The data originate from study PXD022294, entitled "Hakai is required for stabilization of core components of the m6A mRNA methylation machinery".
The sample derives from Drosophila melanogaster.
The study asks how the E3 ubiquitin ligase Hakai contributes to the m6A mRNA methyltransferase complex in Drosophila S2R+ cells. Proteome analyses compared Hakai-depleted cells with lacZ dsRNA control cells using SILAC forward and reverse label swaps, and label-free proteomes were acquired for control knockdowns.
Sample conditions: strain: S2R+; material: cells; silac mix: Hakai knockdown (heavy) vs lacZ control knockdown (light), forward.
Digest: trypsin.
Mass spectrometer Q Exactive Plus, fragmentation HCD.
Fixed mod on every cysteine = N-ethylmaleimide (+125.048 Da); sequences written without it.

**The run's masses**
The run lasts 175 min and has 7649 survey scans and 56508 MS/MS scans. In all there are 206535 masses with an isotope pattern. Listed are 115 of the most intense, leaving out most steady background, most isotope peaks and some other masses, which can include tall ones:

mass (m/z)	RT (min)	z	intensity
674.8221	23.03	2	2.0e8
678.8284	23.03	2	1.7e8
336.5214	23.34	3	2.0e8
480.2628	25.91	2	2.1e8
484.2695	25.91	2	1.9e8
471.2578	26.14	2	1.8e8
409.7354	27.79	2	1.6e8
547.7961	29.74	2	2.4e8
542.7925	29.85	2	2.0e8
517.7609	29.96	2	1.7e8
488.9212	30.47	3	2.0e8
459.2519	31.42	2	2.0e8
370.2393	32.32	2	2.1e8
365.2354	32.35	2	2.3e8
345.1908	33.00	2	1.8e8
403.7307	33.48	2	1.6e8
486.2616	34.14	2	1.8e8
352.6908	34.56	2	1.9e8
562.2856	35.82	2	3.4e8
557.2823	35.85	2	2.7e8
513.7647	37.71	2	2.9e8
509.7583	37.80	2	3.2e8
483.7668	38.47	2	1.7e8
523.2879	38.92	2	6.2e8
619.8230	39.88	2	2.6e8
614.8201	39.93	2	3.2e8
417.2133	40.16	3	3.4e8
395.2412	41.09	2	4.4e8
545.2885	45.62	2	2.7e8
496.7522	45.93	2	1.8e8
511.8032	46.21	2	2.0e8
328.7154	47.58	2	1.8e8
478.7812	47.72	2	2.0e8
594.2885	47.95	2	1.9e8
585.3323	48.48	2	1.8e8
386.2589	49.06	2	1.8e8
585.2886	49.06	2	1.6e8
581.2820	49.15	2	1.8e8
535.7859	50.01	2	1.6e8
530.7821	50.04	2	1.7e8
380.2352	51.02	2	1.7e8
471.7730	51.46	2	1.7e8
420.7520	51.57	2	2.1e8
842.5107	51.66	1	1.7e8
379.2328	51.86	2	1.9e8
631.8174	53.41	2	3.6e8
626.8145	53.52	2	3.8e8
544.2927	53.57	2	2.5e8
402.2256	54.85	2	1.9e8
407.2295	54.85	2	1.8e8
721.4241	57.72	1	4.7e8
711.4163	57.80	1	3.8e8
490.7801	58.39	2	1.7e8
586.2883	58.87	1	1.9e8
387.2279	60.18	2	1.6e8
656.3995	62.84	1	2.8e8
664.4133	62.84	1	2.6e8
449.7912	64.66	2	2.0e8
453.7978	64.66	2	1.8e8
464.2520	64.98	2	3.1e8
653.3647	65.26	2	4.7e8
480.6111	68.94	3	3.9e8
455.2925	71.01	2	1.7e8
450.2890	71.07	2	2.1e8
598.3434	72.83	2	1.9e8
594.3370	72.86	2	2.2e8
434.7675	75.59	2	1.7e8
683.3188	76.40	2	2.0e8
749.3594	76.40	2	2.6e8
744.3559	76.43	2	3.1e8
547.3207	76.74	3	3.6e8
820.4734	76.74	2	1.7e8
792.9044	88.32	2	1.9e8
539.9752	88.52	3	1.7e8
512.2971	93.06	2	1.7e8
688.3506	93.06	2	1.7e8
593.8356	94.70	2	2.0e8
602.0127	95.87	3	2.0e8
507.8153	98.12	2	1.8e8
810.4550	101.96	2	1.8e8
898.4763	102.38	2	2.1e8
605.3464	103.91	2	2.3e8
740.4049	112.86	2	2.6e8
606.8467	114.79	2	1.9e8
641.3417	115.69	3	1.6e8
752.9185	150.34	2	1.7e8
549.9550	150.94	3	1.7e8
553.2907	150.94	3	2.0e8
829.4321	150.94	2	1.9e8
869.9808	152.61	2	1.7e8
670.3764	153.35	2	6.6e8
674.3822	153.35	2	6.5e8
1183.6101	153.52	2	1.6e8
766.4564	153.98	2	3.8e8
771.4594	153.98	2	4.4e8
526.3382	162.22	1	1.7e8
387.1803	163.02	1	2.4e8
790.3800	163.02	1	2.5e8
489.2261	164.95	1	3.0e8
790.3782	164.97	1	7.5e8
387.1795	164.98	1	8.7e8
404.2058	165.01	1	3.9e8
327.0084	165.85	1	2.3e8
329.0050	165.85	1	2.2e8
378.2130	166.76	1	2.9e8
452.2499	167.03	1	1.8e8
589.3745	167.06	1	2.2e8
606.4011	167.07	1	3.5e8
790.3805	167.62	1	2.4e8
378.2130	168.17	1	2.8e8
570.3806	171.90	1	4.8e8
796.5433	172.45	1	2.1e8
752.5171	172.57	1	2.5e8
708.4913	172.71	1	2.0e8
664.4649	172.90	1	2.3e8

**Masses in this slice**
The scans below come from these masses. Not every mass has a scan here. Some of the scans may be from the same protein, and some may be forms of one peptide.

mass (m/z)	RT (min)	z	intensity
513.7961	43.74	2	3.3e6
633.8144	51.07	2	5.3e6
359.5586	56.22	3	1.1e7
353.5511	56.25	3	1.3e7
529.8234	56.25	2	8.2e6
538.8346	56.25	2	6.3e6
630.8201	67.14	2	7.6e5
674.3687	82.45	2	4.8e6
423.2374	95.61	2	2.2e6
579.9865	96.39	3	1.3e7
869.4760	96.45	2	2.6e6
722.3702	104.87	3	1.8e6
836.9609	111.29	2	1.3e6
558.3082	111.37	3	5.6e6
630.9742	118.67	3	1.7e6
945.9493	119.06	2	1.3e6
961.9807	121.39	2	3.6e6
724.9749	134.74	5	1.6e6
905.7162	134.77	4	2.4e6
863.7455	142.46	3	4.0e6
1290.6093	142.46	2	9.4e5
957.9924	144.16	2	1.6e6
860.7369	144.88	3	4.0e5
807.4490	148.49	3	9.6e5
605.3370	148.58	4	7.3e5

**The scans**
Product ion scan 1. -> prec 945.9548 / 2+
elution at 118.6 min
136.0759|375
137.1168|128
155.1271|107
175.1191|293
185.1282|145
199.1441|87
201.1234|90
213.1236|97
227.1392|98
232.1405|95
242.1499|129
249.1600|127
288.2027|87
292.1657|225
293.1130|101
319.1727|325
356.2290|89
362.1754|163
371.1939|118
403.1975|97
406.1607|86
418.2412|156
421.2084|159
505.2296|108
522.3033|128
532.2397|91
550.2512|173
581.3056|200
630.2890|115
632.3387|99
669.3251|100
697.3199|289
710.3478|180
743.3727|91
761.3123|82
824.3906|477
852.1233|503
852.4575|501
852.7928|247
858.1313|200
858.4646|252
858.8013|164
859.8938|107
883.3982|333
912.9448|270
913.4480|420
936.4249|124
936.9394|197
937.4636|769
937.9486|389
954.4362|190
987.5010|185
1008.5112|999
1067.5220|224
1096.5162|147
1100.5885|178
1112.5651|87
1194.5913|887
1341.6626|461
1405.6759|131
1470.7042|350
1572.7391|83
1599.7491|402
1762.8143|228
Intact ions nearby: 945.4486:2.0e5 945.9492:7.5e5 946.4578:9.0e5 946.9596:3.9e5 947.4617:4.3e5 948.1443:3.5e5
Annotated peaks:
- 175.12: y(1)
- 232.14: y(2)
- 319.17: y(3)
- 418.24: y(4)
- 581.31: y(5)
- 710.35: y(6)
- 824.39: y(7)
- 1008.51: y(9)
- 1194.59: y(10)
- 1341.66: y(11)
- 1470.70: y(12)
- 1599.75: y(13)
- 1762.81: y(14)
- 292.17: b(2)
- 421.21: b(3)
- 550.25: b(4)
- 697.32: b(5)
- 883.40: b(6)
- 954.44: b(7)
- 1067.52: b(8)
- 1572.74: b(12)
- 403.20: b(3)-H2O
- 532.24: b(4)-H2O
- 936.42: b(7)-H2O
- 669.33: a(5)
- 185.13: AL internal
- 293.11: YE internal
- 406.16: EEF internal
- 136.08: immonium Y
Possible peptides:
#1 KYEEFWALNEYVSGR, firm

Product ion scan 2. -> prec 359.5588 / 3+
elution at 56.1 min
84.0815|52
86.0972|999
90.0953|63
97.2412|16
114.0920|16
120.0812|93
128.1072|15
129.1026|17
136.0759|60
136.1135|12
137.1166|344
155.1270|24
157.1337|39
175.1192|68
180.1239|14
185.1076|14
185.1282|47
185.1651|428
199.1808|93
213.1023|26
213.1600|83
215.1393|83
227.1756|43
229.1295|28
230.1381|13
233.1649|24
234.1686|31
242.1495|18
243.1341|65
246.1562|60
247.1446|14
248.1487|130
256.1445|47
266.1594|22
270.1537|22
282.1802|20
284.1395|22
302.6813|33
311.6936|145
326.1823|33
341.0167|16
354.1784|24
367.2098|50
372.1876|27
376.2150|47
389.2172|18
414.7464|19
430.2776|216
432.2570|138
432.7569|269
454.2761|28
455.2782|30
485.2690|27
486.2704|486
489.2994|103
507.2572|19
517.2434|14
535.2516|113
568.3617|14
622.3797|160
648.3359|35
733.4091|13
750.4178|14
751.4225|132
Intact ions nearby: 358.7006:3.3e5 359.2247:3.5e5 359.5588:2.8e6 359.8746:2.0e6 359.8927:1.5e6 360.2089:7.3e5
Annotated peaks:
- 185.13: y(1)
- 242.15: y(2)
- 389.22: y(3)
- 486.27: y(4)
- 622.38: y(5)
- 311.69: y(5)²⁺
- 751.42: y(6)
- 376.22: y(6)²⁺
- 432.76: y(7)²⁺
- 489.30: y(8)²⁺
- 213.16: b(2)
- 372.19: y(3)-NH3
- 733.41: y(6)-H2O
- 367.21: y(6)-H2O²⁺
- 185.17: a(2)
- 199.18: II-CO internal
- 215.14: IE-CO internal
- 227.18: II internal
- 234.17: K(+8)P internal
- 243.13: IE internal
- 248.15: EK(+8)-H2O internal
- 266.16: EK(+8) internal
- 86.10: immonium L/I
- 120.08: immonium F
Possible peptides:
#1 VIIEK(+8)PFGR(+10), firm

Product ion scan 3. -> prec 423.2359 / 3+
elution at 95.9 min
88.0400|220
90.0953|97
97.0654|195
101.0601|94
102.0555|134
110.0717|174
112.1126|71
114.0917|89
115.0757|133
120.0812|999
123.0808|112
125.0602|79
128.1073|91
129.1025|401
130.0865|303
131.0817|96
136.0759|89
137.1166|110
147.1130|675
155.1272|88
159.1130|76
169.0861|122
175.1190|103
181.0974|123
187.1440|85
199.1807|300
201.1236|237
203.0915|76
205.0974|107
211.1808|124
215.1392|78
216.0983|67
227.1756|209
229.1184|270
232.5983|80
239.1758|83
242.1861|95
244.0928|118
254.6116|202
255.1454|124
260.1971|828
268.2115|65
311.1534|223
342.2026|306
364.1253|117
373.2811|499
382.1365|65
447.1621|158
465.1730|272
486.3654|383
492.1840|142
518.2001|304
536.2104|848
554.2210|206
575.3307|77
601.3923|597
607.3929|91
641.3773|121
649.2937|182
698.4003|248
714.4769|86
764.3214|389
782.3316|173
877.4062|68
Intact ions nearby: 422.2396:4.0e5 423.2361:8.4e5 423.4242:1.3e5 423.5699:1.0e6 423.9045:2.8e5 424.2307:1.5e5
Annotated peaks:
- 147.11: y(1)
- 260.20: y(2)
- 373.28: y(3)
- 187.14: y(3)²⁺
- 486.37: y(4)
- 601.39: y(5)
- 714.48: y(6)
- 382.14: b(3)
- 554.22: b(5)
- 782.33: b(7)
- 129.10: y(1)-H2O
- 130.09: y(1)-NH3
- 242.19: y(2)-H2O
- 364.13: b(3)-H2O
- 465.17: b(4)-H2O
- 536.21: b(5)-H2O
- 649.29: b(6)-H2O
- 764.32: b(7)-H2O
- 877.41: b(8)-H2O
- 102.06: a(1)
- 199.18: LI-CO internal
- 201.12: LD-CO internal
- 227.18: LI internal
- 229.12: LD internal
- 342.20: LDL internal
- 88.04: immonium D
- 110.07: immonium H
Possible peptides:
#1 EDHTALDLIIK, firm

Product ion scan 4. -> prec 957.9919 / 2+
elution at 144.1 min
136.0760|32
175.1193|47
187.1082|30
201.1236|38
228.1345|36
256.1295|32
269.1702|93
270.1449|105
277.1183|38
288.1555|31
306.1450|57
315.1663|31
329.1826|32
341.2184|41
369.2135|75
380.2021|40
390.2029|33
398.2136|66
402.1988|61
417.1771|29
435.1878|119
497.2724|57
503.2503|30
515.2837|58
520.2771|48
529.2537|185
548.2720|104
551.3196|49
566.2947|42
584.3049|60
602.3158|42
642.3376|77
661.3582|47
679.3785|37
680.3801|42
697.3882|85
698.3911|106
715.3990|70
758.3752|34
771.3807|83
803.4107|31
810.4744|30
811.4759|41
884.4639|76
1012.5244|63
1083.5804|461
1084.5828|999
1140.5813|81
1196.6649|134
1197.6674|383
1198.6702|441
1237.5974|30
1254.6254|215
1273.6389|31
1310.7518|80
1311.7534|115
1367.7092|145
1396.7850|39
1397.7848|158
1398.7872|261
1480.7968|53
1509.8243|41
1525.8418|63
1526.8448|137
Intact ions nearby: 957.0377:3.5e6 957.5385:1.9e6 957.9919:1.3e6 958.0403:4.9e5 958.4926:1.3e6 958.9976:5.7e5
Annotated peaks:
- 269.17: y(2)
- 398.21: y(3)
- 529.25: y(4)
- 642.34: y(5)
- 771.38: y(6)
- 884.46: y(7)
- 1012.52: y(8)
- 1140.58: y(9)
- 1254.63: y(10)
- 1367.71: y(11)
- 1480.80: y(12)
- 306.15: b(3)
- 435.19: b(4)
- 548.27: b(5)
- 661.36: b(6)
- 1273.64: b(11)
- 380.20: y(3)-H2O
- 1237.60: y(10)-NH3
- 417.18: b(4)-H2O
- 758.38: b(7)-NH3
- 520.28: a(5)
- 341.22: LLN internal
- 390.20: FEL internal
Possible peptides:
#1 TGFELLNQQLEIMENK(+8), firm

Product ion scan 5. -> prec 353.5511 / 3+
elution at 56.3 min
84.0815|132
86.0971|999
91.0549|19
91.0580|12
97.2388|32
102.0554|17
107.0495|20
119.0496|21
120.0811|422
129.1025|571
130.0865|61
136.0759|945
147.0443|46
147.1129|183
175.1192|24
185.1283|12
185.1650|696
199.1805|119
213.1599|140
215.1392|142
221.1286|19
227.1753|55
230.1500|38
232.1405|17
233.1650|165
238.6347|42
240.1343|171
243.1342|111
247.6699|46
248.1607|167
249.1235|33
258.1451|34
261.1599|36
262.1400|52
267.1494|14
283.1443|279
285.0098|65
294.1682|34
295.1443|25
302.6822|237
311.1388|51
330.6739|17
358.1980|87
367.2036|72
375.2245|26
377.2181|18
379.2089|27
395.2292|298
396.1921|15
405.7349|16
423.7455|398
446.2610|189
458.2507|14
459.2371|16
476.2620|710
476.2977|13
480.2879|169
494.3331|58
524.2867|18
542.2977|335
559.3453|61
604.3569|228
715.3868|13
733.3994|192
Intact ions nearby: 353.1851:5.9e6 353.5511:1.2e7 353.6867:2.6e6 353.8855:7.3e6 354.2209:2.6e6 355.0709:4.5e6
Compared with scan 2, the neutral mass is about 18.02 Da lighter. Recurring here: scan 2's b(2). Shifted by that mass, divided by the ion's charge: scan 2's y(5) to 604.36, y(5)²⁺ to 302.68, y(6) to 733.40, y(6)²⁺ to 367.20, y(7)²⁺ to 423.75.
Annotated peaks:
- 175.12: y(1)
- 232.14: y(2)
- 379.21: y(3)
- 476.26: y(4)
- 238.63: y(4)²⁺
- 604.36: y(5)
- 302.68: y(5)²⁺
- 733.40: y(6)
- 367.20: y(6)²⁺
- 423.75: y(7)²⁺
- 480.29: y(8)²⁺
- 213.16: b(2)
- 458.25: y(4)-H2O
- 459.24: y(4)-NH3
- 294.17: y(5)-NH3²⁺
- 715.39: y(6)-H2O
- 358.20: y(6)-H2O²⁺
- 185.17: a(2)
- 199.18: II-CO internal
- 215.14: IE-CO internal
- 227.18: II internal
- 230.15: EK-CO internal
- 240.13: EK-H2O internal
- 243.13: IE internal
- 258.15: EK internal
- 84.08: immonium K-NH3
- 86.10: immonium L/I
- 102.06: immonium E
- 120.08: immonium F
Possible peptides:
#1 VIIEKPFGR, firm

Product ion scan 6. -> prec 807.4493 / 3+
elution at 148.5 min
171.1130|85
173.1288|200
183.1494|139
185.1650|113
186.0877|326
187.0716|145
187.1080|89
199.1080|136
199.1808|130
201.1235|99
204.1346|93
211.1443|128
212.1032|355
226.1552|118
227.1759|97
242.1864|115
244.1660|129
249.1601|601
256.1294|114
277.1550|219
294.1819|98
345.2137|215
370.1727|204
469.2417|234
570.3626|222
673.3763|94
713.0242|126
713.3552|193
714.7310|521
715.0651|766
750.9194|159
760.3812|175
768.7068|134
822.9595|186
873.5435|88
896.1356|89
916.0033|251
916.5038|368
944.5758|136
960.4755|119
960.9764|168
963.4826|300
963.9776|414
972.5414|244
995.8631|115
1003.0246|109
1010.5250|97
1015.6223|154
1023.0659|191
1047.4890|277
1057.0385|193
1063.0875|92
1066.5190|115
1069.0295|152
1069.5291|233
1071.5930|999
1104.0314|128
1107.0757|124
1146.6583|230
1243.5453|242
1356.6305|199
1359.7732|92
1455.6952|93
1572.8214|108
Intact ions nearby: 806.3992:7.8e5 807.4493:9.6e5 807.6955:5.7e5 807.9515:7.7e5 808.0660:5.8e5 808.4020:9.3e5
Annotated peaks:
- 345.21: y(3)
- 570.36: y(5)
- 673.38: y(11)²⁺
- 822.96: y(13)²⁺
- 916.00: y(14)²⁺
- 972.54: y(15)²⁺
- 1023.07: y(16)²⁺
- 1071.59: y(17)²⁺
- 714.73: y(17)³⁺
- 277.16: b(2)
- 1063.09: y(17)-NH3²⁺
- 249.16: a(2)
- 715.07: y(17)³⁺+i
- 916.50: y(14)²⁺+i
Possible peptides:
#1 IYPTLWWLYRDDLLPKPTK isolated at M+2, good
#2 IYPTLWWLYRDDLLPKTPK isolated at M+2, speculative
The peaks leave doubt about the order of one residue pair.

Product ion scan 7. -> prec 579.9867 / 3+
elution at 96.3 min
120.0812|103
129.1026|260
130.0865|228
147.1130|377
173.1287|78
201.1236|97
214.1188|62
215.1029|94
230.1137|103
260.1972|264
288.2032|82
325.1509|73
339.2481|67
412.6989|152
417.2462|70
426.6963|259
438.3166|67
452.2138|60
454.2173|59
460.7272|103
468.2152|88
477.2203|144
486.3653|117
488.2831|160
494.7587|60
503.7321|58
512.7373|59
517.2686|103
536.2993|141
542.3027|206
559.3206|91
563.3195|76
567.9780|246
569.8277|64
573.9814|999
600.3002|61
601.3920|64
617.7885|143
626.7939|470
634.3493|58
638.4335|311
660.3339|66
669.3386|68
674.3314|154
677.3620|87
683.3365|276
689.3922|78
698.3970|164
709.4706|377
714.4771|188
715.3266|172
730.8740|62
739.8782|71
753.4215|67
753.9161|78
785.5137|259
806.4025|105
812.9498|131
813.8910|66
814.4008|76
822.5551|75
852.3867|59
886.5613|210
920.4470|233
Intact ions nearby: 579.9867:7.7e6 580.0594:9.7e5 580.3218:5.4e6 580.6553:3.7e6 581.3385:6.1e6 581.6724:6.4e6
Relative to scan 3, this peptide measures about 470.25 Da heavier. Shared peaks include that scan's y(1), y(2), y(4), y(5) and y(6). Shifted by that mass: that scan's b(3) to 852.39 (b(7) here).
Annotated peaks:
- 147.11: y(1)
- 260.20: y(2)
- 486.37: y(4)
- 601.39: y(5)
- 714.48: y(6)
- 785.51: y(7)
- 886.56: y(8)
- 569.83: y(10)²⁺
- 634.35: y(11)²⁺
- 698.40: y(12)²⁺
- 812.95: y(14)²⁺
- 542.30: y(14)³⁺
- 215.10: b(2)
- 600.30: b(5)
- 715.33: b(6)
- 852.39: b(7)
- 426.70: b(7)²⁺
- 477.22: b(8)²⁺
- 512.74: b(9)²⁺
- 626.79: b(11)²⁺
- 683.34: b(12)²⁺
- 739.88: b(13)²⁺
- 129.10: y(1)-H2O
- 130.09: y(1)-NH3
- 689.39: y(12)-H2O²⁺
- 753.42: y(13)-H2O²⁺
- 753.92: y(13)-NH3²⁺
- 325.15: b(3)-H2O
- 468.22: b(8)-H2O²⁺
- 503.73: b(9)-H2O²⁺
- 617.79: b(11)-H2O²⁺
- 674.33: b(12)-H2O²⁺
- 730.87: b(13)-H2O²⁺
- 573.98: precursor-H2O³⁺
- 230.11: TQ internal
Possible peptides:
#1 (ac)-ATQKEDHTALDLIIK, firm

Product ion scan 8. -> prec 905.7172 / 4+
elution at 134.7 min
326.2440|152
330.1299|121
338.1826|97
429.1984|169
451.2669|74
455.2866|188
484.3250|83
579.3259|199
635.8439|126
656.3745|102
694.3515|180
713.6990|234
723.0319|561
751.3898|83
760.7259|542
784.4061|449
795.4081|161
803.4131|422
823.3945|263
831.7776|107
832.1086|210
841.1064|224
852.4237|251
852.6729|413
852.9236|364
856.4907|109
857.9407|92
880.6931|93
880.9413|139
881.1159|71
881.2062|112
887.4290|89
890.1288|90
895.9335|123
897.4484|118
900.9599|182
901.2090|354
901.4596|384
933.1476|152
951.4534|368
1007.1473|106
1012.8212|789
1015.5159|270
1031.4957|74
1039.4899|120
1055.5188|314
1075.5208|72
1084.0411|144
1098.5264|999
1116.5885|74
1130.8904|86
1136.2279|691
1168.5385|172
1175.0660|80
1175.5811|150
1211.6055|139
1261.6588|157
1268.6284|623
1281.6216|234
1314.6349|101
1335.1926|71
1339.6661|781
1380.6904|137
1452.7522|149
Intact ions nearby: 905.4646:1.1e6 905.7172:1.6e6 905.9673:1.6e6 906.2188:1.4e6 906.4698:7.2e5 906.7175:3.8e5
Annotated peaks:
- 338.18: y(2)
- 451.27: y(3)
- 579.33: y(4)
- 694.35: y(5)
- 823.39: y(6)
- 951.45: y(7)
- 1098.53: y(8)
- 1211.61: y(9)
- 1268.63: y(10)
- 1339.67: y(11)
- 1452.75: y(12)
- 795.41: y(13)²⁺
- 852.92: y(14)²⁺
- 1012.82: y(27)³⁺
- 1055.52: y(28)³⁺
- 1136.23: y(30)³⁺
- 852.42: y(30)⁴⁺
- 880.69: y(31)⁴⁺
- 326.24: b(3)
- 455.29: b(4)
- 635.84: b(11)²⁺
- 857.94: b(16)²⁺
- 1015.52: b(19)²⁺
- 1084.04: b(20)²⁺
- 723.03: b(20)³⁺
- 760.73: b(21)³⁺
- 784.41: b(22)³⁺
- 803.41: b(23)³⁺
- 841.11: b(24)³⁺
- 890.13: b(25)³⁺
- 887.43: y(15)-H2O²⁺
- 1075.52: b(20)-NH3²⁺
- 900.96: precursor-H2O⁴⁺
- 901.21: precursor-NH3⁴⁺
- 852.67: y(30)⁴⁺+i
- 880.94: y(31)⁴⁺+i
- 901.46: precursor-NH3⁴⁺+i
Possible peptides:
#1 VIIEKPFGRDDASSQALSDHLAGLFQEDQLYR isolated at M+1, firm

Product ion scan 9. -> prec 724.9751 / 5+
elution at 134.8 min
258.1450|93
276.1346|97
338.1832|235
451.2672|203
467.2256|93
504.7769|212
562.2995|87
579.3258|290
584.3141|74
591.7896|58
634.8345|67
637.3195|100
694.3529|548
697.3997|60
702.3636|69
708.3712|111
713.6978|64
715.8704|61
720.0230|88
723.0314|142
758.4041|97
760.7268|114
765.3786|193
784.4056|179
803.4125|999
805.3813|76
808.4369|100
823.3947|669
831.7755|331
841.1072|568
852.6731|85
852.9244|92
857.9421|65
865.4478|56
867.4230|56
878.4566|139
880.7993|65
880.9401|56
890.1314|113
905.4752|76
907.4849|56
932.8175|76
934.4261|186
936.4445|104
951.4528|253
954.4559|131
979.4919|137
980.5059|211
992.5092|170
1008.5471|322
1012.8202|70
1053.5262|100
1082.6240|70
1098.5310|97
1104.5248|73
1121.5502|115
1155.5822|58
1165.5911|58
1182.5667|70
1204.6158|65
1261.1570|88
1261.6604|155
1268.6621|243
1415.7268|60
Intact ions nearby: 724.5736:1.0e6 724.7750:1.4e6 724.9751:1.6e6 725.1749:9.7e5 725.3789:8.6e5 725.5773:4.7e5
Annotated peaks:
- 338.18: y(2)
- 451.27: y(3)
- 579.33: y(4)
- 694.35: y(5)
- 823.39: y(6)
- 951.45: y(7)
- 1098.53: y(8)
- 852.92: y(14)²⁺
- 1012.82: y(27)³⁺
- 857.94: b(16)²⁺
- 723.03: b(20)³⁺
- 760.73: b(21)³⁺
- 784.41: b(22)³⁺
- 1204.62: b(23)²⁺
- 803.41: b(23)³⁺
- 1261.16: b(24)²⁺
- 841.11: b(24)³⁺
- 890.13: b(25)³⁺
- 932.82: b(26)³⁺
- 562.30: y(4)-NH3
- 805.38: y(6)-H2O
- 934.43: y(7)-NH3
- 467.23: y(7)-H2O²⁺
- 979.49: y(17)-H2O²⁺
- 905.48: b(17)-H2O²⁺
- 258.15: EK internal
- 276.13: FQ internal
- 1261.66: b(24)²⁺+i
Possible peptides:
#1 VIIEKPFGRDDASSQALSDHLAGLFQEDQLYR isolated at M+2, good

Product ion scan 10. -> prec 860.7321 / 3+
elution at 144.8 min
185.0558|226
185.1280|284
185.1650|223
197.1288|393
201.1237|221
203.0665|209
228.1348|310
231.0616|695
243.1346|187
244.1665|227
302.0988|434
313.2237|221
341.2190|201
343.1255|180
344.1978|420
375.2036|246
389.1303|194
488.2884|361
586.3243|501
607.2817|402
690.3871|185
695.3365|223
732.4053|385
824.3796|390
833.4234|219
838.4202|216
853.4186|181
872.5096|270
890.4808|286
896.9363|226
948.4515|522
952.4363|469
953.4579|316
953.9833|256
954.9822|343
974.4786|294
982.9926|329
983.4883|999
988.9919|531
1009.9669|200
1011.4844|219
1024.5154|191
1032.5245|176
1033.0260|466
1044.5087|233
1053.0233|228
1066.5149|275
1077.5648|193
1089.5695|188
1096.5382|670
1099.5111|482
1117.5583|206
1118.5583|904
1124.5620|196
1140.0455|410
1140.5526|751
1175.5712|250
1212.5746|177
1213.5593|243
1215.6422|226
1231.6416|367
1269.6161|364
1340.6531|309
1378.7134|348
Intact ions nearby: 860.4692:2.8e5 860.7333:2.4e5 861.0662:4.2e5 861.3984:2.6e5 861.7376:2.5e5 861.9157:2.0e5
Annotated peaks:
- 695.34: y(5)
- 824.38: y(6)
- 952.44: y(7)
- 1099.51: y(8)
- 1269.62: y(10)
- 1340.65: y(11)
- 853.42: y(14)²⁺
- 896.94: y(15)²⁺
- 988.99: y(17)²⁺
- 1053.02: y(18)²⁺
- 1096.54: y(19)²⁺
- 1140.05: y(20)²⁺
- 1175.57: y(21)²⁺
- 231.06: b(2)
- 302.10: b(3)
- 389.13: b(4)
- 1044.51: y(18)-NH3²⁺
- 203.07: a(2)
- 1140.55: y(20)²⁺+i
Possible peptides:
#1 DDASSQALSDHLAGLFQEDQ(deam)LYR, good

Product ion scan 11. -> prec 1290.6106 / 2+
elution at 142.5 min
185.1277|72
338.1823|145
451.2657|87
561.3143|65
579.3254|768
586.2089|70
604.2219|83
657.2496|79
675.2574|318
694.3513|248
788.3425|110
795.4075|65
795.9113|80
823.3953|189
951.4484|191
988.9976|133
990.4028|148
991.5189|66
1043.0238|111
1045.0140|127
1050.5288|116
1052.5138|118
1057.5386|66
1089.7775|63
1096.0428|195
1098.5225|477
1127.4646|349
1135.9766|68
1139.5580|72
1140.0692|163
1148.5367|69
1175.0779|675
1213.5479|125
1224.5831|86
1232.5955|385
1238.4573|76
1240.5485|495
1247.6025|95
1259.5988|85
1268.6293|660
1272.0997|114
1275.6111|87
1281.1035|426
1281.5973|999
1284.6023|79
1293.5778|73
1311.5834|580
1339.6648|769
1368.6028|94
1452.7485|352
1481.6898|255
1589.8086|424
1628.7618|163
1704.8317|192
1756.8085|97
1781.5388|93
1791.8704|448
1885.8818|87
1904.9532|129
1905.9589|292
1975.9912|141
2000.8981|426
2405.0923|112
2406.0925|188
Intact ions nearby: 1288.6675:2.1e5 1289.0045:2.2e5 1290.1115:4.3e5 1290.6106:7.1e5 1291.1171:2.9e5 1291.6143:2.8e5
Annotated peaks:
- 338.18: y(2)
- 451.27: y(3)
- 579.33: y(4)
- 694.35: y(5)
- 823.40: y(6)
- 951.45: y(7)
- 1098.52: y(8)
- 1268.63: y(10)
- 1339.66: y(11)
- 1452.75: y(12)
- 1589.81: y(13)
- 795.41: y(13)²⁺
- 1704.83: y(14)
- 1791.87: y(15)
- 1904.95: y(16)
- 1975.99: y(17)
- 1096.04: y(19)²⁺
- 1139.56: y(20)²⁺
- 1175.08: y(21)²⁺
- 1232.60: y(22)²⁺
- 604.22: b(6)
- 675.26: b(7)
- 788.34: b(8)
- 990.40: b(10)
- 1127.46: b(11)
- 1240.55: b(12)
- 1311.58: b(13)
- 1368.60: b(14)
- 1481.69: b(15)
- 1628.76: b(16)
- 1756.81: b(17)
- 2000.90: b(19)
- 2405.09: b(22)
- 561.31: y(4)-H2O
- 586.21: b(6)-H2O
- 657.25: b(7)-H2O
- 1293.58: b(13)-H2O
- 1281.10: precursor-H2O²⁺
- 1281.60: precursor-NH3²⁺
- 185.13: AL internal
- 795.91: y(13)²⁺+i
- 1140.07: y(20)²⁺+i
- 1905.96: y(16)+i
- 2406.09: b(22)+i
Possible peptides:
#1 DDASSQALSDHLAGLFQEDQLYR isolated at M+1, firm

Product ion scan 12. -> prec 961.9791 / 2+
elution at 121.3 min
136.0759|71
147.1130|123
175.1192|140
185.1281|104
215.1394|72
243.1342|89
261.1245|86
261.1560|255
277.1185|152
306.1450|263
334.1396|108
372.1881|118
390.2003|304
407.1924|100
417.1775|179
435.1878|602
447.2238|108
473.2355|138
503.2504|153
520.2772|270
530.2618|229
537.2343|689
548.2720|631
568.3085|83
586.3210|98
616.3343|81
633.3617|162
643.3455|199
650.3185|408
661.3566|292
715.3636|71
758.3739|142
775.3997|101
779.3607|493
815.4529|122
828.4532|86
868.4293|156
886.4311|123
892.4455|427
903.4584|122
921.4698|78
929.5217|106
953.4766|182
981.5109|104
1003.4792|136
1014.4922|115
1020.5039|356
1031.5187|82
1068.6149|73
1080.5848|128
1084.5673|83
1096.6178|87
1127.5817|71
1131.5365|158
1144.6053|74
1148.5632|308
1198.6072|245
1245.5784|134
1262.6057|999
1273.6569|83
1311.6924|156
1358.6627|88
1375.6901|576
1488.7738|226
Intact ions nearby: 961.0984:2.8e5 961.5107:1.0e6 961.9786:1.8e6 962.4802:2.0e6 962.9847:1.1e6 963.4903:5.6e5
Compared with scan 4, this peptide measures about 7.97 Da heavier. The peaks in common include that scan's b(3), b(4), b(5) and b(6). Moved by the same mass: scan 4's y(4) to 537.23, y(5) to 650.32, y(6) to 779.36, y(7) to 892.45, y(8) to 1020.50.
Annotated peaks:
- 147.11: y(1)
- 261.16: y(2)
- 390.20: y(3)
- 537.23: y(4)
- 650.32: y(5)
- 779.36: y(6)
- 892.45: y(7)
- 1020.50: y(8)
- 1148.56: y(9)
- 1262.61: y(10)
- 1375.69: y(11)
- 1488.77: y(12)
- 306.15: b(3)
- 435.19: b(4)
- 548.27: b(5)
- 661.36: b(6)
- 775.40: b(7)
- 903.46: b(8)
- 1031.52: b(9)
- 1144.61: b(10)
- 372.19: y(3)-H2O
- 473.24: y(4)-CH4SO
- 586.32: y(5)-CH4SO
- 715.36: y(6)-CH4SO
- 1003.48: y(8)-NH3
- 1084.57: y(9)-CH4SO
- 1131.54: y(9)-NH3
- 1198.61: y(10)-CH4SO
- 1245.58: y(10)-NH3
- 1311.69: y(11)-CH4SO
- 1358.66: y(11)-NH3
- 417.18: b(4)-H2O
- 530.26: b(5)-H2O
- 643.35: b(6)-H2O
- 758.37: b(7)-NH3
- 886.43: b(8)-NH3
- 1014.49: b(9)-NH3
- 1127.58: b(10)-NH3
- 407.19: a(4)
- 520.28: a(5)
- 633.36: a(6)
- 953.48: precursor-NH3²⁺
- 215.14: EL-CO internal
- 243.13: EL internal
- 261.12: IM(ox) internal
- 277.12: FE internal
- 334.14: GFE internal
- 447.22: GFEL internal
- 503.25: LEIM(ox) internal
Possible peptides:
#1 TGFELLNQQLEIM(ox)ENK, firm

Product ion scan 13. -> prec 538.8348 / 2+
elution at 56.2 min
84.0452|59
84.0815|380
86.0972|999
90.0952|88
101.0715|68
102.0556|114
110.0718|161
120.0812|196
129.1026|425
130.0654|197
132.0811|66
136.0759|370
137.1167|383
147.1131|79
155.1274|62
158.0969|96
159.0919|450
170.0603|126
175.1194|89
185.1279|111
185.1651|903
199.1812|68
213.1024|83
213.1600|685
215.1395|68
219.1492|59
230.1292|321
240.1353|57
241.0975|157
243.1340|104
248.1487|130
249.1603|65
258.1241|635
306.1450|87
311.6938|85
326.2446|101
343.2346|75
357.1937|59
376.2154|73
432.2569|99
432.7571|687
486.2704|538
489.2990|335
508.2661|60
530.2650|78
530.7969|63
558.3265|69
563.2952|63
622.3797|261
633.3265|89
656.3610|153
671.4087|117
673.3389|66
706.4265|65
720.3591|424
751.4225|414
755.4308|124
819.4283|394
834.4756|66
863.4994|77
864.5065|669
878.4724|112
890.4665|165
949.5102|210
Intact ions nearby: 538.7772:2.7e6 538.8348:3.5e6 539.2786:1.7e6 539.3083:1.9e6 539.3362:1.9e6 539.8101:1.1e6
The same neutral mass as scan 2, in a different charge state and at about the same time. Recurring here: scan 2's y(1), y(4), y(5), y(5)²⁺, y(6), y(6)²⁺, y(7)²⁺ and y(8)²⁺.
Annotated peaks:
- 185.13: y(1)
- 486.27: y(4)
- 622.38: y(5)
- 311.69: y(5)²⁺
- 751.42: y(6)
- 376.22: y(6)²⁺
- 864.51: y(7)
- 432.76: y(7)²⁺
- 489.30: y(8)²⁺
- 213.16: b(2)
- 326.24: b(3)
- 185.17: a(2)
- 215.14: IE-CO internal
- 243.13: IE internal
- 84.05: immonium E-H2O
- 86.10: immonium L/I
- 102.06: immonium E
- 120.08: immonium F
Possible peptides:
#1 VIIEK(+8)PFGR(+10), firm

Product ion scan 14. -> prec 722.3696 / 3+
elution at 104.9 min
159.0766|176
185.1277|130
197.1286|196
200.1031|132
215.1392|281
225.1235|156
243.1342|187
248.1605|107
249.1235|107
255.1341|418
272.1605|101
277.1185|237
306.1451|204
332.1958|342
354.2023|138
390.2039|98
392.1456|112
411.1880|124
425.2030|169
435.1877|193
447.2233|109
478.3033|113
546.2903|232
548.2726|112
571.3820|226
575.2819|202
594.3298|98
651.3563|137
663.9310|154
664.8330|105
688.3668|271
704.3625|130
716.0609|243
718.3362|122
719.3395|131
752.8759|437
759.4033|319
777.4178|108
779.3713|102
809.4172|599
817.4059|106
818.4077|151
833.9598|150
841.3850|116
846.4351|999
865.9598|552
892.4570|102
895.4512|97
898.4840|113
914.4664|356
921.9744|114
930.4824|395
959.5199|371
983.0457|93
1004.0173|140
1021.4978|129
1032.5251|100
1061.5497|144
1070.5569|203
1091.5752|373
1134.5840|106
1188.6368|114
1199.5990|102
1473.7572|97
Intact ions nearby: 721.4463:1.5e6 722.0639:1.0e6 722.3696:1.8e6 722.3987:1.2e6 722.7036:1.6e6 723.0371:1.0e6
Compared with scan 12, this peptide measures about 242.14 Da heavier. Shared peaks include that scan's b(3), b(4) and b(5). Shifted by that mass: scan 12's y(4) to 779.37 (y(6) here), y(5) to 892.46 (y(7) here), y(6) to 1021.50 (y(8) here), y(7) to 1134.58 (y(9) here).
Annotated peaks:
- 779.37: y(6)
- 892.46: y(7)
- 1021.50: y(8)
- 1134.58: y(9)
- 752.88: y(12)²⁺
- 809.42: y(13)²⁺
- 865.96: y(14)²⁺
- 930.48: y(15)²⁺
- 1004.02: y(16)²⁺
- 1032.53: y(17)²⁺
- 159.08: b(2)
- 306.15: b(3)
- 435.19: b(4)
- 548.27: b(5)
- 777.42: y(13)-CH4SO²⁺
- 833.96: y(14)-CH4SO²⁺
- 898.48: y(15)-CH4SO²⁺
- 921.97: y(15)-NH3²⁺
- 390.20: FEL internal
- 447.22: GFEL internal
Possible peptides:
#1 TGFELLNQQLEIM(ox)ENKNK, firm

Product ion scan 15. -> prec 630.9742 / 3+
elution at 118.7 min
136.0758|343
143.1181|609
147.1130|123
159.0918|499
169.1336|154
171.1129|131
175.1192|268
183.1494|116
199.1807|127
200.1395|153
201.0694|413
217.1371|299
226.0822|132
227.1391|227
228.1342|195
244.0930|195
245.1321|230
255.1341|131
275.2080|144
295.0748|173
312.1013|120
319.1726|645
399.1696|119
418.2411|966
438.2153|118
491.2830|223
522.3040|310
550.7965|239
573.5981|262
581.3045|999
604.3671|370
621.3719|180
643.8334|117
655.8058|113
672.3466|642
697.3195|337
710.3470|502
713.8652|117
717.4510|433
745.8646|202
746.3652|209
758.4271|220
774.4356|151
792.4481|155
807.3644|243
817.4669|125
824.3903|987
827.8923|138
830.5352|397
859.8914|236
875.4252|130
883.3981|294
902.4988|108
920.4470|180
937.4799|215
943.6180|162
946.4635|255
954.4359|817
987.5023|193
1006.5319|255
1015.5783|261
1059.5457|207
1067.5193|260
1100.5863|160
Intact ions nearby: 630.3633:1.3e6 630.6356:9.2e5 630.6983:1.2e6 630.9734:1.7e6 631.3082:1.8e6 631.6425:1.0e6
The same neutral mass as scan 1, in a different charge state and at about the same time. Recurring here: that scan's b(7), b(8), y(1), y(3), y(4), y(5), y(6) and y(7).
Annotated peaks:
- 175.12: y(1)
- 319.17: y(3)
- 418.24: y(4)
- 581.30: y(5)
- 710.35: y(6)
- 824.39: y(7)
- 937.48: y(8)
- 697.32: b(5)
- 883.40: b(6)
- 954.44: b(7)
- 1067.52: b(8)
- 655.81: b(10)²⁺
- 807.36: y(7)-NH3
- 920.45: y(8)-NH3
- 200.14: LN-CO internal
- 226.08: NE-H2O internal
- 228.13: LN internal
- 244.09: NE internal
- 136.08: immonium Y
- 159.09: immonium W
Possible peptides:
#1 KYEEFWALNEYVSGR, firm
Further peaks fit a co-eluting peptide: GAKVEFQDALLLLSEKK, charge 3, m/z 630.37; its peaks: y(1) 147.11, y(2) 275.21, y(4) 491.28, y(5) 604.37, y(6) 717.45, y(7) 830.54, b(8) 875.43, y(8) 943.62, b(9) 946.46, b(10) 1059.55

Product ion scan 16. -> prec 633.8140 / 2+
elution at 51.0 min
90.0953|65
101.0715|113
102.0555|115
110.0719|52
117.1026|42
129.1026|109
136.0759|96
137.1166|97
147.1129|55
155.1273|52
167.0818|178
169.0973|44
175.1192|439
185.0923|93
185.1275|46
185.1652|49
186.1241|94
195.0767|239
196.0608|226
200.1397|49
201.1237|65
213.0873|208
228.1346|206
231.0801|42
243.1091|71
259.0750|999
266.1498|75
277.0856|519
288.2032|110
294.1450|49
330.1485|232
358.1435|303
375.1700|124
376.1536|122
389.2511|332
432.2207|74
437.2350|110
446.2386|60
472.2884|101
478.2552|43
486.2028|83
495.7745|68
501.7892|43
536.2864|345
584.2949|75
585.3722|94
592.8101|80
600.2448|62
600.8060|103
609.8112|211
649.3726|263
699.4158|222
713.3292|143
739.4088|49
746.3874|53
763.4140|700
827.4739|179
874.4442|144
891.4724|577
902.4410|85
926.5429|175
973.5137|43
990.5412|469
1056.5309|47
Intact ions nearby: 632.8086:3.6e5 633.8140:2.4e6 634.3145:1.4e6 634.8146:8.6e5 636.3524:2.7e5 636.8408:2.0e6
Annotated peaks:
- 175.12: y(1)
- 288.20: y(2)
- 389.25: y(3)
- 536.29: y(4)
- 649.37: y(5)
- 763.41: y(6)
- 891.47: y(7)
- 446.24: y(7)²⁺
- 990.54: y(8)
- 495.77: y(8)²⁺
- 277.09: b(2)
- 376.15: b(3)
- 472.29: y(4)-CH4SO
- 585.37: y(5)-CH4SO
- 699.42: y(6)-CH4SO
- 746.39: y(6)-NH3
- 827.47: y(7)-CH4SO
- 874.44: y(7)-NH3
- 437.24: y(7)-H2O²⁺
- 926.54: y(8)-CH4SO
- 973.51: y(8)-NH3
- 213.09: b(2)-CH4SO
- 259.08: b(2)-H2O
- 358.14: b(3)-H2O
- 486.20: b(4)-H2O
- 600.24: b(5)-H2O
- 713.33: b(6)-H2O
- 102.06: a(1)
- 200.14: VQ-CO internal
- 228.13: VQ internal
- 243.11: QN internal
- 375.17: M(ox)VQ internal
- 101.07: immonium Q
Possible peptides:
#1 EM(ox)VQNLM(ox)TIR, firm

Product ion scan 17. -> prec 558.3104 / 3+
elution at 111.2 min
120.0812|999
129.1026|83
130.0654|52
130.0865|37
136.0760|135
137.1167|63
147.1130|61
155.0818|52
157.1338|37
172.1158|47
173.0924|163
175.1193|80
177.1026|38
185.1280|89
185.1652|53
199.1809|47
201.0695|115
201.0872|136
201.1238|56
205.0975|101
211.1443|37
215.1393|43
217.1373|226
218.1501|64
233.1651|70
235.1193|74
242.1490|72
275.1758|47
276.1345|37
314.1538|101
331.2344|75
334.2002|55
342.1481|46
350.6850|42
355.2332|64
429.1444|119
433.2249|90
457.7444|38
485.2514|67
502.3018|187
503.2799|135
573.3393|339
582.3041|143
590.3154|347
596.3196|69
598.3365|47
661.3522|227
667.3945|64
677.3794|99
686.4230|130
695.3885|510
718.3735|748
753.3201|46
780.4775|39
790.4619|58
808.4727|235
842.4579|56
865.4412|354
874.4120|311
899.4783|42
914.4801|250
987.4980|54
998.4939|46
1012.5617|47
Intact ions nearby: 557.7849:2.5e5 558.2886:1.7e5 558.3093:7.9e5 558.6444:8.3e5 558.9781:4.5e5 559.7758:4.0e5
Annotated peaks:
- 147.11: y(1)
- 218.15: y(2)
- 331.23: y(3)
- 503.28: y(5)
- 590.32: y(6)
- 661.35: y(7)
- 718.37: y(8)
- 865.44: y(9)
- 433.22: y(9)²⁺
- 211.14: b(2)
- 596.32: b(5)
- 695.39: b(6)
- 808.47: b(7)
- 1012.56: b(9)
- 129.10: y(1)-H2O
- 130.09: y(1)-NH3
- 201.12: y(2)-NH3
- 350.69: y(8)-H2O²⁺
- 677.38: b(6)-H2O
- 790.46: b(7)-H2O
- 667.39: a(6)
- 780.48: a(7)
- 157.13: LA-CO internal
- 177.10: FG-CO internal
- 185.13: LA internal
- 205.10: FG internal
- 235.12: PH internal
- 276.13: FGA internal
- 485.25: HTFV internal
- 582.30: PHTFV internal
- 120.08: immonium F
Possible peptides:
#1 IPHTFVIFGASGDLAK, firm

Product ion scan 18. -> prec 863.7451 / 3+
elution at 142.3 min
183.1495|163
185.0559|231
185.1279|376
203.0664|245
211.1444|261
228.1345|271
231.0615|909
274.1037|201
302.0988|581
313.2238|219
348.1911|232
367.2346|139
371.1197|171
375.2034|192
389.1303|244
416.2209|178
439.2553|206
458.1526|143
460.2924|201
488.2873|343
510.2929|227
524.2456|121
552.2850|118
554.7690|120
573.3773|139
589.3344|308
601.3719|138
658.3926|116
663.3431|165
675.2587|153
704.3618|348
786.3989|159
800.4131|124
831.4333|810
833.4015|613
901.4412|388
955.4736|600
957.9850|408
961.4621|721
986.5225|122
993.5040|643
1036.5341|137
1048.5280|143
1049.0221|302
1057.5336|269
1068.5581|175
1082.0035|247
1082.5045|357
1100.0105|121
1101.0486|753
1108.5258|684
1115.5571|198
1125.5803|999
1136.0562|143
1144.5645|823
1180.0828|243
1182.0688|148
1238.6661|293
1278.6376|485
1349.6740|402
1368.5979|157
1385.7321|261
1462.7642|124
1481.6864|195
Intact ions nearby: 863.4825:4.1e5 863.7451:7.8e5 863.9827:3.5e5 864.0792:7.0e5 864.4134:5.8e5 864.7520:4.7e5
Compared with scan 10, the neutral mass is about 9.04 Da heavier. Recurring here: scan 10's b(2), b(3) and b(4). Moved by the same mass: that scan's y(5) to 704.36, y(6) to 833.40, y(7) to 961.46, y(8) to 1108.53, y(10) to 1278.64.
Annotated peaks:
- 185.13: y(1)
- 348.19: y(2)
- 589.33: y(4)
- 704.36: y(5)
- 833.40: y(6)
- 961.46: y(7)
- 1108.53: y(8)
- 554.77: y(8)²⁺
- 1278.64: y(10)
- 1349.67: y(11)
- 1462.76: y(12)
- 800.41: y(13)²⁺
- 901.44: y(15)²⁺
- 957.99: y(16)²⁺
- 993.50: y(17)²⁺
- 1057.53: y(18)²⁺
- 1101.05: y(19)²⁺
- 1144.56: y(20)²⁺
- 1180.08: y(21)²⁺
- 231.06: b(2)
- 302.10: b(3)
- 389.13: b(4)
- 675.26: b(7)
- 1368.60: b(14)
- 1481.69: b(15)
- 1048.53: y(18)-H2O²⁺
- 1049.02: y(18)-NH3²⁺
- 1136.06: y(20)-NH3²⁺
- 371.12: b(4)-H2O
- 458.15: b(5)-H2O
- 203.07: a(2)
- 274.10: a(3)
Possible peptides:
#1 DDASSQALSDHLAGLFQEDQLYR(+10), firm

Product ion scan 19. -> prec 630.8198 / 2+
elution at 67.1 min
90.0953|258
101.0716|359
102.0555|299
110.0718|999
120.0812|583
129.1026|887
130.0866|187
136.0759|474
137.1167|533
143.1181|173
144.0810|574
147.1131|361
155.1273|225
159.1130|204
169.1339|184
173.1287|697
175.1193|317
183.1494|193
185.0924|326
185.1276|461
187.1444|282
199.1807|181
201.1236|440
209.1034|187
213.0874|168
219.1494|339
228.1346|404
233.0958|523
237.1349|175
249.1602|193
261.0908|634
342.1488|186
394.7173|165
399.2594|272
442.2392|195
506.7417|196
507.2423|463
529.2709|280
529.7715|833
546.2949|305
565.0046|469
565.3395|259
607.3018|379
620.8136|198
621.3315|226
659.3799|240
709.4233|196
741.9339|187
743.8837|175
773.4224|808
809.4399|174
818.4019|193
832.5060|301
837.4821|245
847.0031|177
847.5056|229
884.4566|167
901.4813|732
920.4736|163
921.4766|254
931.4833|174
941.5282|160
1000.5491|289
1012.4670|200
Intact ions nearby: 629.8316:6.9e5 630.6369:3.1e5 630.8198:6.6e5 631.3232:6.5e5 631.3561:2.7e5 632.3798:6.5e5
Annotated peaks:
- 185.13: y(1)
- 399.26: y(3)
- 546.29: y(4)
- 659.38: y(5)
- 773.42: y(6)
- 901.48: y(7)
- 1000.55: y(8)
- 261.09: b(2)
- 529.27: y(4)-NH3
- 709.42: y(6)-CH4SO
- 837.48: y(7)-CH4SO
- 884.46: y(7)-NH3
- 442.24: y(7)-H2O²⁺
- 342.15: b(3)-H2O
- 102.06: a(1)
- 233.10: a(2)
- 101.07: immonium Q
Possible peptides:
#1 EMVQNLM(ox)TIR(+10), firm

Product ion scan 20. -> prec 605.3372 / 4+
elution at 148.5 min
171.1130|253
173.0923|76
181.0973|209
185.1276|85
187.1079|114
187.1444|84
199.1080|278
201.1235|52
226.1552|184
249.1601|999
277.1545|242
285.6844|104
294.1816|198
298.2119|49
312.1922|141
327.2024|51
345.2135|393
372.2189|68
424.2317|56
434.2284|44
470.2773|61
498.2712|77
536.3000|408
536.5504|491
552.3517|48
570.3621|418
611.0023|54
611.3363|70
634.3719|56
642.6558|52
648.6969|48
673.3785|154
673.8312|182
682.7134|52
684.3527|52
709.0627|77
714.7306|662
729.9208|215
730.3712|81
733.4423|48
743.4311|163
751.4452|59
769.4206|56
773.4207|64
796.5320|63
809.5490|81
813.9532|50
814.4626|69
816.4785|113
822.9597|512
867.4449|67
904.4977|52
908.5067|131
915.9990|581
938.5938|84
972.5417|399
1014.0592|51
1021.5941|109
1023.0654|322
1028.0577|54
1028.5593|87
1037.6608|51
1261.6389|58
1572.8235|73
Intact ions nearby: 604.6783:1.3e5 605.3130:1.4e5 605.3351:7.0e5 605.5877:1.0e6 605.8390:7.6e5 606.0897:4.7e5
Annotated peaks:
- 345.21: y(3)
- 570.36: y(5)
- 285.68: y(5)²⁺
- 796.53: y(7)
- 673.38: y(11)²⁺
- 729.92: y(12)²⁺
- 822.96: y(13)²⁺
- 916.00: y(14)²⁺
- 611.00: y(14)³⁺
- 972.54: y(15)²⁺
- 648.70: y(15)³⁺
- 1023.07: y(16)²⁺
- 714.73: y(17)³⁺
- 536.30: y(17)⁴⁺
- 277.15: b(2)
- 327.20: y(3)-H2O
- 552.35: y(5)-H2O
- 813.95: y(13)-H2O²⁺
- 1014.06: y(16)-H2O²⁺
- 1028.56: b(16)-H2O²⁺
- 249.16: a(2)
- 171.11: PT-CO internal
- 181.10: PT-H2O internal
- 199.11: PT internal
- 226.16: PK internal
- 294.18: PTL-H2O internal
- 312.19: PTL internal
- 498.27: PTLW internal
- 684.35: PTLWW internal
- 536.55: y(17)⁴⁺+i
- 611.34: y(14)³⁺+i
Possible peptides:
#1 IYPTLWWLYRDDLLPKPTK, firm

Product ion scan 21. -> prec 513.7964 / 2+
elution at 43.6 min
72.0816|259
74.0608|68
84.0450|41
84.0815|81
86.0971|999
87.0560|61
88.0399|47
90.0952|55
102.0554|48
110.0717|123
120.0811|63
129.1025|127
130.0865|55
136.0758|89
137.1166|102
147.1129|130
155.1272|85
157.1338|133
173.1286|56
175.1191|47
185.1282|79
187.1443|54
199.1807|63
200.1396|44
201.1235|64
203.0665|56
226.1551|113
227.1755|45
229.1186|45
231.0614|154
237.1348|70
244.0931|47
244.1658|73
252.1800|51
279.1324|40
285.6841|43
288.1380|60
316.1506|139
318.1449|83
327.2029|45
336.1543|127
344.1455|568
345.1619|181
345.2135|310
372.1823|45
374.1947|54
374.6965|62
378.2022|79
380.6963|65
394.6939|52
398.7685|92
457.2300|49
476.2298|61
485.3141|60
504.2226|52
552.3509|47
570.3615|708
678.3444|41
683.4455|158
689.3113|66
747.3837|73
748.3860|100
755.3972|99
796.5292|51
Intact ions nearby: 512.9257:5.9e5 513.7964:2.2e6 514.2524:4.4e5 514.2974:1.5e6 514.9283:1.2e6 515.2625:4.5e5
Compared with scan 20, the neutral mass is about 1391.74 Da lighter. Shared peaks include that scan's y(3), y(5), y(5)²⁺ and y(7).
Annotated peaks:
- 147.11: y(1)
- 345.21: y(3)
- 570.36: y(5)
- 285.68: y(5)²⁺
- 683.45: y(6)
- 796.53: y(7)
- 398.77: y(7)²⁺
- 231.06: b(2)
- 344.15: b(3)
- 457.23: b(4)
- 129.10: y(1)-H2O
- 130.09: y(1)-NH3
- 327.20: y(3)-H2O
- 552.35: y(5)-H2O
- 88.04: a(1)
- 203.07: a(2)
- 316.15: a(3)
- 199.18: LL-CO internal
- 201.12: DL-CO internal
- 226.16: PK internal
- 227.18: LL internal
- 229.12: DL internal
- 74.06: immonium T
- 84.08: immonium K-NH3
- 86.10: immonium L/I
Possible peptides:
#1 DDLLPKPTK, firm

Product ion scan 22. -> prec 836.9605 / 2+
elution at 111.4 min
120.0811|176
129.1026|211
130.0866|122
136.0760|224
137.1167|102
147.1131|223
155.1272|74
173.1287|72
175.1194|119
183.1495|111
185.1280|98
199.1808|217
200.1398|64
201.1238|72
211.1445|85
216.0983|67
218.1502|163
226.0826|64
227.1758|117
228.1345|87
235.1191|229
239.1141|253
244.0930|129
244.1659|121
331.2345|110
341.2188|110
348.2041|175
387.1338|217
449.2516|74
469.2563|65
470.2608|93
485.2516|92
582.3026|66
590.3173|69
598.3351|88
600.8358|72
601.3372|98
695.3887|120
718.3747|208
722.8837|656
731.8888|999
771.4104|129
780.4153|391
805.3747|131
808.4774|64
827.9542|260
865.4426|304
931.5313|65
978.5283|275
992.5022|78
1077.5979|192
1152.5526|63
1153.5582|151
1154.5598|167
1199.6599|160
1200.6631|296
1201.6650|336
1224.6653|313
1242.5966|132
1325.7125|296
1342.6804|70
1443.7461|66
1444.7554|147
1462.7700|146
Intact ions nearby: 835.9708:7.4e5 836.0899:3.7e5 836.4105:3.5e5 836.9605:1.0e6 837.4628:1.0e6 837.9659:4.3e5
The same neutral mass as scan 17, in a different charge state and at about the same time. The peaks in common include scan 17's b(6), b(7), y(1), y(2), y(3), y(6), y(8) and y(9).
Annotated peaks:
- 147.11: y(1)
- 218.15: y(2)
- 331.23: y(3)
- 590.32: y(6)
- 718.37: y(8)
- 865.44: y(9)
- 978.53: y(10)
- 1077.60: y(11)
- 1224.67: y(12)
- 1325.71: y(13)
- 1462.77: y(14)
- 731.89: y(14)²⁺
- 780.42: y(15)²⁺
- 211.14: b(2)
- 348.20: b(3)
- 449.25: b(4)
- 695.39: b(6)
- 808.48: b(7)
- 1342.68: b(13)
- 129.10: y(1)-H2O
- 130.09: y(1)-NH3
- 200.14: y(2)-H2O
- 201.12: y(2)-NH3
- 1444.76: y(14)-H2O
- 722.88: y(14)-H2O²⁺
- 771.41: y(15)-H2O²⁺
- 183.15: a(2)
- 827.95: precursor-H2O²⁺
- 185.13: LA internal
- 216.10: GAS internal
- 235.12: PH internal
- 239.11: HT internal
- 485.25: HTFV internal
- 582.30: PHTFV internal
- 120.08: immonium F
Possible peptides:
#1 IPHTFVIFGASGDLAK, firm

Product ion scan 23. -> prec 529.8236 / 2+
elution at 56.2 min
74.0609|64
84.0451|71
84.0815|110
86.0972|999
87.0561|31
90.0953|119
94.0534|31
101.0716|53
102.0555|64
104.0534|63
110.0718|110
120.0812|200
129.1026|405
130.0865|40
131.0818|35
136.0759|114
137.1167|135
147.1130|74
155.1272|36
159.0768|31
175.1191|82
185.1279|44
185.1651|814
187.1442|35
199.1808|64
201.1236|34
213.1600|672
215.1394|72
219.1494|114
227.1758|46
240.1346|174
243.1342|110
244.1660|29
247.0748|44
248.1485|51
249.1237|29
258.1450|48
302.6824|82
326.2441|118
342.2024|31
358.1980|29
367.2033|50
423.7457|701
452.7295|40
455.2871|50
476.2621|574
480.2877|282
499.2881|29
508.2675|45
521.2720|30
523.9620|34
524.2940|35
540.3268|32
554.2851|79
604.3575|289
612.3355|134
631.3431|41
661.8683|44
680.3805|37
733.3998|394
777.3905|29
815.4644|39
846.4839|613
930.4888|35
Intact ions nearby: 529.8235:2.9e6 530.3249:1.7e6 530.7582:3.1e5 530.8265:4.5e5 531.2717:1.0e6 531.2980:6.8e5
The same neutral mass as scan 5, in a different charge state and at about the same time. Recurring here: that scan's y(1), y(4), y(5), y(5)²⁺, y(6), y(6)²⁺, y(7)²⁺ and y(8)²⁺.
Annotated peaks:
- 175.12: y(1)
- 476.26: y(4)
- 604.36: y(5)
- 302.68: y(5)²⁺
- 733.40: y(6)
- 367.20: y(6)²⁺
- 846.48: y(7)
- 423.75: y(7)²⁺
- 480.29: y(8)²⁺
- 213.16: b(2)
- 326.24: b(3)
- 455.29: b(4)
- 358.20: y(6)-H2O²⁺
- 185.17: a(2)
- 199.18: II-CO internal
- 215.14: IE-CO internal
- 227.18: II internal
- 240.13: EK-H2O internal
- 243.13: IE internal
- 258.15: EK internal
- 84.05: immonium E-H2O
- 84.08: immonium K-NH3
- 86.10: immonium L/I
- 102.06: immonium E
- 120.08: immonium F
Possible peptides:
#1 VIIEKPFGR, firm

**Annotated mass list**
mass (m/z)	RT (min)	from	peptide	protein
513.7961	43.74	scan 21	DDLLPKPTK	G6pd
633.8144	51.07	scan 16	EM(ox)VQNLM(ox)TIR	G6pd
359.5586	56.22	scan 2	VIIEK(+8)PFGR(+10)	G6pd
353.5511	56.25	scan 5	VIIEKPFGR	G6pd
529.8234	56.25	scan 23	VIIEKPFGR	G6pd
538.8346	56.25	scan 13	VIIEK(+8)PFGR(+10)	G6pd
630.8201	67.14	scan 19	EMVQNLM(ox)TIR(+10)	G6pd
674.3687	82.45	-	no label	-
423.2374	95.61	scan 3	EDHTALDLIIK	G6pd
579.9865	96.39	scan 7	(ac)-ATQKEDHTALDLIIK	G6pd
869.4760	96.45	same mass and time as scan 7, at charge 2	(ac)-ATQKEDHTALDLIIK	G6pd
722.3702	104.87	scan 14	TGFELLNQQLEIM(ox)ENKNK	G6pd
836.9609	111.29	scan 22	IPHTFVIFGASGDLAK	G6pd
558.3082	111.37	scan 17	IPHTFVIFGASGDLAK	G6pd
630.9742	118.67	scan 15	KYEEFWALNEYVSGR	G6pd
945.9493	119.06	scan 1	KYEEFWALNEYVSGR	G6pd
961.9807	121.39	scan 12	TGFELLNQQLEIM(ox)ENK	G6pd
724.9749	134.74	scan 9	VIIEKPFGRDDASSQALSDHLAGLFQEDQLYR isolated at M+2	G6pd
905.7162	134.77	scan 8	VIIEKPFGRDDASSQALSDHLAGLFQEDQLYR isolated at M+1	G6pd
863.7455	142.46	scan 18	DDASSQALSDHLAGLFQEDQLYR(+10)	G6pd
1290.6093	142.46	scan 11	DDASSQALSDHLAGLFQEDQLYR isolated at M+1	G6pd
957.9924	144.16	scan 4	TGFELLNQQLEIMENK(+8)	G6pd
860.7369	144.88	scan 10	DDASSQALSDHLAGLFQEDQ(deam)LYR	G6pd
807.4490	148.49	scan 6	IYPTLWWLYRDDLLPKPTK isolated at M+2	G6pd
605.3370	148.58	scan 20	IYPTLWWLYRDDLLPKPTK	G6pd

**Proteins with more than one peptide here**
- Scans 1, 2, 3, 4, 5, 6, 7, 8, 9, 10, 11, 12, 13, 14, 15, 16, 17, 18, 19, 20, 21, 22 and 23: 12 peptides of Glucose-6-phosphate 1-dehydrogenase (G6pd, P12646). These scans cover residues 2-16, 34-49, 52-70, 101-115, 120-137, 171-202 and 210-219 of its 524 residues.